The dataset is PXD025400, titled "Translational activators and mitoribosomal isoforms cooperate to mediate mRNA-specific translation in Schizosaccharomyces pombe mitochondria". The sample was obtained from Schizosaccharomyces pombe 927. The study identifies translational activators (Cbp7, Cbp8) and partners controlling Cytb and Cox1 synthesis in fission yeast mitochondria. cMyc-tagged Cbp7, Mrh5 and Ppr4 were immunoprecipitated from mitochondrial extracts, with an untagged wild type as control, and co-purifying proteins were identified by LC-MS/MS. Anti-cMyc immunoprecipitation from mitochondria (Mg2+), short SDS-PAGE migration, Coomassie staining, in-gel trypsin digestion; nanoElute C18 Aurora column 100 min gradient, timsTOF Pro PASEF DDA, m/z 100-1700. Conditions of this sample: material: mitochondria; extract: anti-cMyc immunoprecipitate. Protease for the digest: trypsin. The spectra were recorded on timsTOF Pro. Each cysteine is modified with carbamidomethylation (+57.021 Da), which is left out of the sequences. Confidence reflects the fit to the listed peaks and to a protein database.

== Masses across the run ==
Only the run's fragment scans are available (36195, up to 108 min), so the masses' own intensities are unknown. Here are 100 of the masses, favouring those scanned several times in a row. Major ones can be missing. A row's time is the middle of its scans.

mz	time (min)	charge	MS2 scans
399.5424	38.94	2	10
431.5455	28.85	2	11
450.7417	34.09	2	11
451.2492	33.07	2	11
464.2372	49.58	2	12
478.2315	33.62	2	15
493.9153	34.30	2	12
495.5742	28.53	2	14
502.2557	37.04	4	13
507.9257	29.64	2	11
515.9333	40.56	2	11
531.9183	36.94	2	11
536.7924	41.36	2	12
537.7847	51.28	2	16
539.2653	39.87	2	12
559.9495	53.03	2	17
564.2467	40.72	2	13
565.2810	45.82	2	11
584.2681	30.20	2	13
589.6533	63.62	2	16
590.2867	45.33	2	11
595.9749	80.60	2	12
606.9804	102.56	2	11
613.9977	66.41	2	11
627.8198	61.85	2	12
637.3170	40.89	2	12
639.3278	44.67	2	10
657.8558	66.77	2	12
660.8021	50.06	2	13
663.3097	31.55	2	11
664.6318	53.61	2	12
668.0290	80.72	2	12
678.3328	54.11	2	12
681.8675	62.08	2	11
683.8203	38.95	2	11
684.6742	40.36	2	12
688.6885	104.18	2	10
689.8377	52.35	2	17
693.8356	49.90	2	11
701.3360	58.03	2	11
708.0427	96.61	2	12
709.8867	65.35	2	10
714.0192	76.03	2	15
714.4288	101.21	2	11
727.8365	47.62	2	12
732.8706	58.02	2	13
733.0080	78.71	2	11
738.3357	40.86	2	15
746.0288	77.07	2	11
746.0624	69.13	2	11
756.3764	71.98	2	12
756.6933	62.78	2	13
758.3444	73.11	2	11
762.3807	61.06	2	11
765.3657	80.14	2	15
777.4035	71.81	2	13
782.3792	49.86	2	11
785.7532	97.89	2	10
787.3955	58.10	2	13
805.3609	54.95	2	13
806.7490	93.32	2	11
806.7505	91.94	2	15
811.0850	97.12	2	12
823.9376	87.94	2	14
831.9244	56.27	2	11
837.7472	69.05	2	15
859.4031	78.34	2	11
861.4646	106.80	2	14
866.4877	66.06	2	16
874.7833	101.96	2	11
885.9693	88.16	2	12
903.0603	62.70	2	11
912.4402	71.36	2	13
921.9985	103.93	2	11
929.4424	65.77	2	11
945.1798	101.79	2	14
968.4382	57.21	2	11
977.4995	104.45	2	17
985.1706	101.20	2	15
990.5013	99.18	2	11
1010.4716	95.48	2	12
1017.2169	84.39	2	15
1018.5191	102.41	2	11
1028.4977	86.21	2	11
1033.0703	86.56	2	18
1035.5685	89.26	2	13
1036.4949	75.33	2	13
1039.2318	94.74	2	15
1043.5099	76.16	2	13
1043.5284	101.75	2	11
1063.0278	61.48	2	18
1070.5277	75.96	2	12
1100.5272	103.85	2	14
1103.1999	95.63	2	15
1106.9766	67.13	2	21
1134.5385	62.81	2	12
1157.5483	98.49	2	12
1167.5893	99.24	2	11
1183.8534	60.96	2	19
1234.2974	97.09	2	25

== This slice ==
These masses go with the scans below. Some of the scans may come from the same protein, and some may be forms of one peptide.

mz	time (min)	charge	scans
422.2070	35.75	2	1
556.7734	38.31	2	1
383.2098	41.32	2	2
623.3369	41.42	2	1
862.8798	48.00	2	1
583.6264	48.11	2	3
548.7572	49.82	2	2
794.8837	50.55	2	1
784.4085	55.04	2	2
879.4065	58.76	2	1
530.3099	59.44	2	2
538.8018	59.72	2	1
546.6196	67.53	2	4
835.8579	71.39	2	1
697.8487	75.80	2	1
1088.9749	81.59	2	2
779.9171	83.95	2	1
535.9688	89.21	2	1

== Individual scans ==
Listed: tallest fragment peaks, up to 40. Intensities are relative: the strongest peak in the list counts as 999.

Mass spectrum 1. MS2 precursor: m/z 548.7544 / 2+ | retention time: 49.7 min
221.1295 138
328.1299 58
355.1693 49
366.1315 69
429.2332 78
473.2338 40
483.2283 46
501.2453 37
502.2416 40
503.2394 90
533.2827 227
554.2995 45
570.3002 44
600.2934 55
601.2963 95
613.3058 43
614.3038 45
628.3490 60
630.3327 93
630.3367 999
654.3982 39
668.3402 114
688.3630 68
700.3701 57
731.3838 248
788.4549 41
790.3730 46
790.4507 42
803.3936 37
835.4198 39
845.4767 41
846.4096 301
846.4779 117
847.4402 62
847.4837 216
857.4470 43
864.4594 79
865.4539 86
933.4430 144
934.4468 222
Interpreted peaks: b3 at 366.1315, y4 at 533.2827, y5-NH3 at 613.3058, y5 at 630.3367, y6 at 731.3838, y7 at 846.4096, y8 at 933.4430
Suggested sequence: YSDTPWATR
Match confidence: firm, 99%
Protein: Transmembrane 9 superfamily protein C1105.08 (SPBC1105.08, Q9Y819)

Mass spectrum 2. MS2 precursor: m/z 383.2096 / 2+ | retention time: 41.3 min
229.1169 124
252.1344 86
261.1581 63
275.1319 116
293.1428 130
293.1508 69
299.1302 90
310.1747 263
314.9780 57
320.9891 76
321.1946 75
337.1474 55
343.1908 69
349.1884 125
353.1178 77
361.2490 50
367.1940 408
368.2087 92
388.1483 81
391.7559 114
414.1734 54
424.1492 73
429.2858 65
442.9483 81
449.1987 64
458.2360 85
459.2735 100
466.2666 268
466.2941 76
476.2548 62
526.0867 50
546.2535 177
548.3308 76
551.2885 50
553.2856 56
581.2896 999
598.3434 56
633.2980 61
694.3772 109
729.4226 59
Interpreted peaks: int(LD) at 229.1169, y2-NH3 at 293.1508, y2 at 310.1747, y3-H2O at 349.1884, y3 at 367.1940, y4 at 466.2666, y5 at 581.2896, y6 at 694.3772
Suggested sequence: ALDVGYK
Match confidence: firm, 99%
Protein: Small ribosomal subunit protein mS42 (SPBC3H7.04, O74379)

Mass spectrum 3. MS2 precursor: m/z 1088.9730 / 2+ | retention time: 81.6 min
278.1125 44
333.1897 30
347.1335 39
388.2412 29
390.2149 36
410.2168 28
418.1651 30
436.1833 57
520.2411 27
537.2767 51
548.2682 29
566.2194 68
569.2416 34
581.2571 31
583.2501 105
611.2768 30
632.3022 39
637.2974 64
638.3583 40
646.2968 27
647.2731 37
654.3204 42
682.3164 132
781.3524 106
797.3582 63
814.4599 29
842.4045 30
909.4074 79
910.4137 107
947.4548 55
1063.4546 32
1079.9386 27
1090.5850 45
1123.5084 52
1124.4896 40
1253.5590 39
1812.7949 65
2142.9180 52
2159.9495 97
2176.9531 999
Interpreted peaks: b2 at 278.1125, y2 at 333.1897, b3-H2O at 347.1335, y3 at 390.2149, b4-H2O at 418.1651, b4 at 436.1833, y4 at 537.2767, b5-NH3 at 566.2194, b5 at 583.2501, a6 at 654.3204, b6 at 682.3164, y6 at 781.3524, b7 at 797.3582, y7 at 909.4074, y9 at 1123.5084, y15 at 1812.7949, precursor at 2176.9531
Suggested sequence: YNSAFVDQEDVQEDFGWK
Match confidence: firm, 99%
Protein: Transmembrane 9 superfamily protein C1105.08 (SPBC1105.08, Q9Y819)

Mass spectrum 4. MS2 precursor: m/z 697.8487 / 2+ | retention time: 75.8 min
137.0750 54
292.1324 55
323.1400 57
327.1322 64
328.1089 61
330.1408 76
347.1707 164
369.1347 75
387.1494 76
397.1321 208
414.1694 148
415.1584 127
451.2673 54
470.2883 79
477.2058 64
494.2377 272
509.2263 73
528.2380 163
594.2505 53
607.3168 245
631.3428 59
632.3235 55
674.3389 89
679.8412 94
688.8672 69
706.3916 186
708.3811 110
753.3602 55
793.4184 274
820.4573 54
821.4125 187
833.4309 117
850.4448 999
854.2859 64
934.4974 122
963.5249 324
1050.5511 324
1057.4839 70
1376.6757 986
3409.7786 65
Interpreted peaks: b3-H2O at 327.1322, b3-NH3 at 328.1089, y3-NH3 at 330.1408, y3 at 347.1707, b4-H2O at 414.1694, y4-NH3 at 477.2058, y4 at 494.2377, b5-NH3 at 528.2380, y5 at 607.3168, y6 at 706.3916, y7 at 793.4184, y8-NH3 at 833.4309, y8 at 850.4448, y9 at 963.5249, y10 at 1050.5511
Suggested sequence: QSESLGSVLFGDR
Match confidence: firm, 99%
Protein: Transmembrane 9 superfamily protein C1105.08 (SPBC1105.08, Q9Y819)

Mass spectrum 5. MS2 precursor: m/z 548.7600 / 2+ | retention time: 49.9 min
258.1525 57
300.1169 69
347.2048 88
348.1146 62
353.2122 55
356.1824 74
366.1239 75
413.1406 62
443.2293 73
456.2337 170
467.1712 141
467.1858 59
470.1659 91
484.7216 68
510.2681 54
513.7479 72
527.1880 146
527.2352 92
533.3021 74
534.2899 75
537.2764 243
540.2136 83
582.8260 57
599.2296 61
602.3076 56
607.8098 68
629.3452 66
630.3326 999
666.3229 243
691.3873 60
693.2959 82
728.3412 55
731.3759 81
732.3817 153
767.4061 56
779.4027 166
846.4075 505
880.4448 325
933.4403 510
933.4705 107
The same precursor as scan 1 and at about the same time. Shared peaks include that scan's b3, y5, y6, y7 and y8.
Interpreted peaks: y2-H2O at 258.1525, y3 at 347.2048, b3-H2O at 348.1146, b3 at 366.1239, b4 at 467.1712, y5 at 630.3326, y6 at 731.3759, y7 at 846.4075, y8 at 933.4403
Suggested sequence: YSDTPWATR
Match confidence: firm, 99%
Protein: Transmembrane 9 superfamily protein C1105.08 (SPBC1105.08, Q9Y819)

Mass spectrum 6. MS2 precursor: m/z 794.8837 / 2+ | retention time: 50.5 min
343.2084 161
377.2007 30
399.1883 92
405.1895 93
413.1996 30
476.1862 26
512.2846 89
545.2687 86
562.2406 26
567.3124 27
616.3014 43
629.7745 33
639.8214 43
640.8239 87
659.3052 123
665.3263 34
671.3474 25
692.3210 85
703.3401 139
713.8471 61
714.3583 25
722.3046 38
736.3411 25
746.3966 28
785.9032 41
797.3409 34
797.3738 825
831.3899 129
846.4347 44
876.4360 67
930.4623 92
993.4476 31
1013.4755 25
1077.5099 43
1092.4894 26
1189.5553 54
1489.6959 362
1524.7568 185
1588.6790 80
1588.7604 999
Interpreted peaks: y3 at 343.2084, b4 at 399.1883, int(PSDL) at 413.1996, y5 at 545.2687, y6 at 616.3014, b6 at 659.3052, y7 at 703.3401, y14-H2O(2+) at 736.3411, y8 at 831.3899, y9 at 930.4623, y10 at 1077.5099, y14 at 1489.6959, precursor at 1588.7604
Suggested sequence: VPSDLM(ox)VQSASDPAR
Match confidence: firm, 99%
Protein: Small ribosomal subunit protein mS42 (SPBC3H7.04, O74379)

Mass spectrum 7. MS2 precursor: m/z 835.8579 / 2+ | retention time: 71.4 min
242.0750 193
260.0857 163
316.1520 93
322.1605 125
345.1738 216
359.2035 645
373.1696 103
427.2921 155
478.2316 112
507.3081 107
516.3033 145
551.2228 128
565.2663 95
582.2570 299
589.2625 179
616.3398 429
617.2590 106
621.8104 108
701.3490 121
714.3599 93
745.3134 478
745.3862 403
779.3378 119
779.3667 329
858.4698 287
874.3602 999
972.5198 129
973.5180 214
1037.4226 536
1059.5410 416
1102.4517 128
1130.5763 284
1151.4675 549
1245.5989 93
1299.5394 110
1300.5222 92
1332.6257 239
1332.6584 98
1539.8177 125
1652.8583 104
Interpreted peaks: b3-H2O at 242.0750, b3 at 260.0857, int(SDI) at 316.1520, b4 at 373.1696, y4 at 582.2570, b6-NH3 at 617.2590, y5 at 745.3134, b7-H2O at 779.3378, y6 at 874.3602, y7 at 1037.4226, y8 at 1151.4675
Suggested sequence: GSDIFNYEYYDER
Match confidence: firm, 99%
Protein: Transmembrane 9 superfamily protein C1105.08 (SPBC1105.08, Q9Y819)

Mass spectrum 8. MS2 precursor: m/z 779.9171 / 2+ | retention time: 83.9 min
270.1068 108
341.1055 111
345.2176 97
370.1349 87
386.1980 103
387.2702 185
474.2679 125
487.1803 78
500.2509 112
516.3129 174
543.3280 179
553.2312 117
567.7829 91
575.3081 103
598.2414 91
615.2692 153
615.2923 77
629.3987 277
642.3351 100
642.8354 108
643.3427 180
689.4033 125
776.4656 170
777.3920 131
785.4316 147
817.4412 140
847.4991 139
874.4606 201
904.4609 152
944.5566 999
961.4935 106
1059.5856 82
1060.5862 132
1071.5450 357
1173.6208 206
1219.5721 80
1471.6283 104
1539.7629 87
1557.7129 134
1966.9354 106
Interpreted peaks: b4 at 386.1980, y3 at 387.2702, b5 at 500.2509, y4 at 516.3129, b6-NH3 at 598.2414, b6 at 615.2692, y5 at 629.3987, y11-H2O(2+) at 642.3351, y11-NH3(2+) at 642.8354, y6 at 776.4656, y7 at 847.4991, y8 at 944.5566, y9 at 1059.5856, y10 at 1173.6208
Suggested sequence: SGIQNDPAFLELVR
Match confidence: firm, 99%
Protein: Uncharacterized protein PB1A10.16, mitochondrial (SPAPB1A10.16, P0CAN9)

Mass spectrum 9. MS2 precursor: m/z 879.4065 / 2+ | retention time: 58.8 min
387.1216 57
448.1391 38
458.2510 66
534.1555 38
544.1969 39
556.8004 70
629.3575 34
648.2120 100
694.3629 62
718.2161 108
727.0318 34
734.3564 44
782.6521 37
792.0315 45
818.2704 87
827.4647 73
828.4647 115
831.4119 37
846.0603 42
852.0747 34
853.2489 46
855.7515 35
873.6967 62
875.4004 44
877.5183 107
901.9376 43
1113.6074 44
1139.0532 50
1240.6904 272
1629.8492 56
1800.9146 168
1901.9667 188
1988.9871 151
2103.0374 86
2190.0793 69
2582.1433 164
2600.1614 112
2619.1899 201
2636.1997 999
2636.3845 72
Interpreted peaks: no ion series assigned
Suggested sequence: unassigned

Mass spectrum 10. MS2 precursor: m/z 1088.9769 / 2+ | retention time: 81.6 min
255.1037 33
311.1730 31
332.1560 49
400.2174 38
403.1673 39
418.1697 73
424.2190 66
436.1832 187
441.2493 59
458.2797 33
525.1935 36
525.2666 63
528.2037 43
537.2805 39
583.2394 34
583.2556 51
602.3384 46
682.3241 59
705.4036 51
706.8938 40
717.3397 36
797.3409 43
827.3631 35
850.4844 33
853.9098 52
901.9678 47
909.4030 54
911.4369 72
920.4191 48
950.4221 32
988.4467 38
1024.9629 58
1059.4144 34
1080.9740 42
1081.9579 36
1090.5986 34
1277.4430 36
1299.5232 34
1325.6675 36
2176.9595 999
Same precursor as scan 3 and at about the same time. The peaks in common include scan 3's b4, b5, b6, b7, y4 and y7.
Interpreted peaks: b4-H2O at 418.1697, b4 at 436.1832, y4 at 537.2805, b5 at 583.2556, b6 at 682.3241, b7 at 797.3409, y7 at 909.4030, y16(2+) at 950.4221
Suggested sequence: YNSAFVDQEDVQEDFGWK
Match confidence: good, 90%
Protein: Transmembrane 9 superfamily protein C1105.08 (SPBC1105.08, Q9Y819)

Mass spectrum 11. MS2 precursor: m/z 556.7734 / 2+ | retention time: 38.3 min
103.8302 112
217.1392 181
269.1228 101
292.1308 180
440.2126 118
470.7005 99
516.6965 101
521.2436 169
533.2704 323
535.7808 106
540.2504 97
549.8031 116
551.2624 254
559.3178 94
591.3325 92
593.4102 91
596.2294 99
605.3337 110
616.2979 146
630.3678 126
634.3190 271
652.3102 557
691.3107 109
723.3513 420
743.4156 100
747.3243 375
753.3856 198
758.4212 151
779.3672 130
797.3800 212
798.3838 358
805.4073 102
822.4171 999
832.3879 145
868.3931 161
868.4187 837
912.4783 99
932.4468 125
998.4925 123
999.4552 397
Interpreted peaks: a2 at 217.1392, y4 at 533.2704, y5 at 634.3190, b6-H2O at 691.3107, y6-H2O at 779.3672, y6 at 797.3800, y7 at 868.4187, y8 at 999.4552
Suggested sequence: IMAYTETQR
Match confidence: good, 95%
Protein: DNA-directed RNA polymerase I subunit rpa49 (rpa49, O14086)
Probably mixed in: YQVATSSAMR [z=2] - b2 at 292.1308, y5 at 551.2624, y6 at 652.3102, y7 at 723.3513, y8 at 822.4171

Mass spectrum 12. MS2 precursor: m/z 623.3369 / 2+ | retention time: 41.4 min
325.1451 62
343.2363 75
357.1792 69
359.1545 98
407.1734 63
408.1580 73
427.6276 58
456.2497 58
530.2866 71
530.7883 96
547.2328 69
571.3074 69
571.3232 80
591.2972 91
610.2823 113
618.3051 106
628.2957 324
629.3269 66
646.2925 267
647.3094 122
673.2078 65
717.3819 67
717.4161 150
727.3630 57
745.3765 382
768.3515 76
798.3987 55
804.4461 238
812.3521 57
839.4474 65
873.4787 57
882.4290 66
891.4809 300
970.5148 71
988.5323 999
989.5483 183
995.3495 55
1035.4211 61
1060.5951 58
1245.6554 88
Interpreted peaks: y3 at 343.2363, int(PSSS) at 359.1545, y11(2+) at 530.2866, int(PSSSST) at 547.2328, y7 at 717.4161, y8 at 804.4461, y9-H2O at 873.4787, y9 at 891.4809, y10-H2O at 970.5148, y10 at 988.5323
Suggested sequence: VSAPSSSSTVVPK
Match confidence: firm, 99%
Protein: Chromatin structure-remodeling complex subunit rsc7 (rsc7, O94522)

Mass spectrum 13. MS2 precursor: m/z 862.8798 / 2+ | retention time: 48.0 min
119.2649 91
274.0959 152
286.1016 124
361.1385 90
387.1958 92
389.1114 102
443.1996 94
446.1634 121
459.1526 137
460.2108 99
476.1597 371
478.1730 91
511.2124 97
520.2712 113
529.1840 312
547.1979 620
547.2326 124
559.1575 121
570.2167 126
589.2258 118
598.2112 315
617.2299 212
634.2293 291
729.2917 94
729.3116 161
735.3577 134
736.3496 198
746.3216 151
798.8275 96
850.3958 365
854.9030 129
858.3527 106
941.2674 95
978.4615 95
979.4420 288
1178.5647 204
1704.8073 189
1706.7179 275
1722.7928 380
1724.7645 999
Interpreted peaks: b4 at 361.1385, b5 at 476.1597, b6-H2O at 529.1840, b6 at 547.1979, b7 at 634.2293, b8-H2O at 729.3116, y7 at 735.3577, b9-H2O at 858.3527, y11 at 1178.5647
Suggested sequence: TGDSDASLENTDDKSGI
Match confidence: good, 90%
Protein: SWI/SNF chromatin-remodeling complex subunit sol1 (sol1, O74365)

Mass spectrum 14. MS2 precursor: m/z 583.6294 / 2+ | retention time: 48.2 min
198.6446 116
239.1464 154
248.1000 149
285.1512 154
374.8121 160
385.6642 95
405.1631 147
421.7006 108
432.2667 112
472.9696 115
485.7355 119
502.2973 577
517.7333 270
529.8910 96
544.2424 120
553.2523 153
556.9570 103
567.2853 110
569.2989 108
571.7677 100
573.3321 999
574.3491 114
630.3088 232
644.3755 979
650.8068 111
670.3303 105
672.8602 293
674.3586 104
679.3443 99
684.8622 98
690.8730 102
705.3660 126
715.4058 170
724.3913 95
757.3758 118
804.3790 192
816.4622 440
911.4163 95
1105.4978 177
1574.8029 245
Interpreted peaks: no ion series assigned
Suggested sequence: none found

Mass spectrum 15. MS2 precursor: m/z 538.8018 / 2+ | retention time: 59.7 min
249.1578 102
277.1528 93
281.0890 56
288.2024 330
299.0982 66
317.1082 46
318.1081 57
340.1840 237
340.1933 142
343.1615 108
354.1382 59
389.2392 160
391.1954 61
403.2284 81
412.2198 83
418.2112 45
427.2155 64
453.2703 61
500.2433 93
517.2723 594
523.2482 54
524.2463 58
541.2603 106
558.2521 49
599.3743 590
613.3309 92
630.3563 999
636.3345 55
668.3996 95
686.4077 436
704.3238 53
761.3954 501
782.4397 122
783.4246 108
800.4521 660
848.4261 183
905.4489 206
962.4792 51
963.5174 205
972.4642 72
Interpreted peaks: a2 at 249.1578, b2 at 277.1528, int(PIE) at 340.1840, y3 at 389.2392, b3 at 391.1954, int(NSPI) at 412.2198, int(SPIE) at 427.2155, int(PIEI) at 453.2703, b5-NH3 at 558.2521, y5 at 599.3743, y6-H2O at 668.3996, y6 at 686.4077, y7-H2O at 782.4397, y7-NH3 at 783.4246, y7 at 800.4521, y8 at 963.5174
Suggested sequence: LYNSPIEIK
Match confidence: firm, 99%
Protein: Transmembrane 9 superfamily protein C1105.08 (SPBC1105.08, Q9Y819)
Probably mixed in: DGGSMLNDLR [z=2] - y2 at 288.2024, b4 at 317.1082, y3 at 403.2284, y4 at 517.2723, y5 at 630.3563, y6 at 761.3954, y7 at 848.4261, y8 at 905.4489

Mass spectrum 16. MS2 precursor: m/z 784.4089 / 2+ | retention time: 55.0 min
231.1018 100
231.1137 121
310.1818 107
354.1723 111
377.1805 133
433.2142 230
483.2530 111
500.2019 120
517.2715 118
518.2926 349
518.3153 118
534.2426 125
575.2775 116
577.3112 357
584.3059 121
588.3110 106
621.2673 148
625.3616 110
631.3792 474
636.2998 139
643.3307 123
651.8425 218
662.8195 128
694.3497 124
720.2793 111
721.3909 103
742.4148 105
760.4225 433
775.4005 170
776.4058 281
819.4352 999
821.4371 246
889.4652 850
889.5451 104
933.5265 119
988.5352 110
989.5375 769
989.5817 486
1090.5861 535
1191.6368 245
Interpreted peaks: b2-H2O at 231.1137, b3 at 377.1805, b6 at 636.2998, y13-NH3(2+) at 651.8425, precursor-H2O(2+) at 775.4005, y8 at 819.4352, y10 at 989.5375, y11 at 1090.5861, y12 at 1191.6368
Suggested sequence: FTQTTGIGSVQVSSR
Match confidence: good, 90%
Protein: DNA-directed RNA polymerase I subunit rpa49 (rpa49, O14086)

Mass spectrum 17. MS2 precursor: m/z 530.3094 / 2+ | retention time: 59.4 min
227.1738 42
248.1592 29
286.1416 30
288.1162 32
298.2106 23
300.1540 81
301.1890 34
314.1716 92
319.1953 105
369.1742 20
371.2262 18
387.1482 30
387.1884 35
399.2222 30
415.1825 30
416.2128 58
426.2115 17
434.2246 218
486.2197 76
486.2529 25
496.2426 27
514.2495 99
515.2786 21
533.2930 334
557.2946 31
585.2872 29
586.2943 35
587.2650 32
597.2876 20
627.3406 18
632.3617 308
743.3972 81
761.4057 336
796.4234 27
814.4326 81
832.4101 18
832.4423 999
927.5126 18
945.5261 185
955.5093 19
Interpreted peaks: b2 at 227.1738, y2 at 248.1592, int(VDA) at 286.1416, b3 at 298.2106, int(AEV) at 300.1540, y3-H2O at 301.1890, int(LAE) at 314.1716, y3 at 319.1953, int(VDAT) at 387.1884, int(AEVV) at 399.2222, y4-H2O at 416.2128, y4 at 434.2246, y5-H2O at 515.2786, y5 at 533.2930, y6 at 632.3617, y7-H2O at 743.3972, y7 at 761.4057, y8-H2O at 814.4326, y8 at 832.4423, y9-H2O at 927.5126, y9 at 945.5261
Suggested sequence: LLAEVVDATK selected as M+1
Match confidence: good, 90%
Protein: Cytochrome b-c1 complex subunit 2, mitochondrial (qcr2, P78761)

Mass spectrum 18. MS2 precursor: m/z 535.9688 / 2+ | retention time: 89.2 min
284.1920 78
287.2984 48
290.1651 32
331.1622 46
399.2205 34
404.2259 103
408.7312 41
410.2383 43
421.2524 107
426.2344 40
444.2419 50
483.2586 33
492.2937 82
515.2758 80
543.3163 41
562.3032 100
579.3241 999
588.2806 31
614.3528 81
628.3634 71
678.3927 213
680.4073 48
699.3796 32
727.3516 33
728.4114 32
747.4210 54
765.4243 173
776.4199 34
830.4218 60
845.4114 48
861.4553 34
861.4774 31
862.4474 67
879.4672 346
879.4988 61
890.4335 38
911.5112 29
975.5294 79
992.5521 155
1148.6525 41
Interpreted peaks: no ion series assigned
Suggested sequence: no peptide assigned

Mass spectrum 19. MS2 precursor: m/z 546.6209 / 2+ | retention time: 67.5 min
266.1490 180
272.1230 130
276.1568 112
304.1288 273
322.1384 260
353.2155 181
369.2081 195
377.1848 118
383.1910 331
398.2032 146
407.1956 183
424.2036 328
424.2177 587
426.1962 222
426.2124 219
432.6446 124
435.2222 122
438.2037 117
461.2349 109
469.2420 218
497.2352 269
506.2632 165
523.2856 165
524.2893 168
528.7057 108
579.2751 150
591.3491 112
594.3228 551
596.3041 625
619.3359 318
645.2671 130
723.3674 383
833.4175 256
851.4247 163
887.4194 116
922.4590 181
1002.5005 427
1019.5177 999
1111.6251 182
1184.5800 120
Interpreted peaks: no ion series assigned
Suggested sequence: no confident match

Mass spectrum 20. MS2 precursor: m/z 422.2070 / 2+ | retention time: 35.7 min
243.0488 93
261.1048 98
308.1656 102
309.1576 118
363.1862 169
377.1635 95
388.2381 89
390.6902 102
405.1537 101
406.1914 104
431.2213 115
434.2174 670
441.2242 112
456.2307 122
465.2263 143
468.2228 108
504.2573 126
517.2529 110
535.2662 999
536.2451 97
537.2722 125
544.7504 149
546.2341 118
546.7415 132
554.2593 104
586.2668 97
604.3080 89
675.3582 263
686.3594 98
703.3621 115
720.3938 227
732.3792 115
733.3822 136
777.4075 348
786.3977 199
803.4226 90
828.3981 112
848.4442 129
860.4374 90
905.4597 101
Interpreted peaks: no ion series assigned
Suggested sequence: unassigned

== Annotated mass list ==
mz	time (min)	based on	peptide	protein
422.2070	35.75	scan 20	unlabelled	-
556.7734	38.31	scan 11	IMAYTETQR	rpa49
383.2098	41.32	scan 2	ALDVGYK	SPBC3H7.04
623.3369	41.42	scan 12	VSAPSSSSTVVPK	rsc7
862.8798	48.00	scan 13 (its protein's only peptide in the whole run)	TGDSDASLENTDDKSGI	sol1 (rests on one peptide)
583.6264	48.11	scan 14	unlabelled	-
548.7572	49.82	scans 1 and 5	YSDTPWATR	SPBC1105.08
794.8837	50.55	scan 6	VPSDLM(ox)VQSASDPAR	SPBC3H7.04
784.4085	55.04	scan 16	FTQTTGIGSVQVSSR	rpa49
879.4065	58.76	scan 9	unlabelled	-
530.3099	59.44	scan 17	LLAEVVDATK selected as M+1	qcr2
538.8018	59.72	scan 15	LYNSPIEIK	SPBC1105.08
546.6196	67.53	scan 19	unlabelled	-
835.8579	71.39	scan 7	GSDIFNYEYYDER	SPBC1105.08
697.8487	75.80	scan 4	QSESLGSVLFGDR	SPBC1105.08
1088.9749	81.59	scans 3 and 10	YNSAFVDQEDVQEDFGWK	SPBC1105.08
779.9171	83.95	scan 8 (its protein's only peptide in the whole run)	SGIQNDPAFLELVR	SPAPB1A10.16 (rests on one peptide)
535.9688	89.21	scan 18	unlabelled	-

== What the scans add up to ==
- Scans 1, 3, 4, 5, 7, 10 and 15: 5 peptides of Transmembrane 9 superfamily protein C1105.08 (SPBC1105.08, Q9Y819). These scans cover residues 59-71, 83-104, 244-252 and 298-315 of its 629 residues.
- Scans 2 and 6: 2 peptides of Small ribosomal subunit protein mS42 (SPBC3H7.04, O74379). These scans cover residues 10-16 and 51-65 of its 220 residues.
- Scans 11 and 16: 2 peptides of DNA-directed RNA polymerase I subunit rpa49 (rpa49, O14086). These scans cover residues 321-335 and 383-391 of its 425 residues.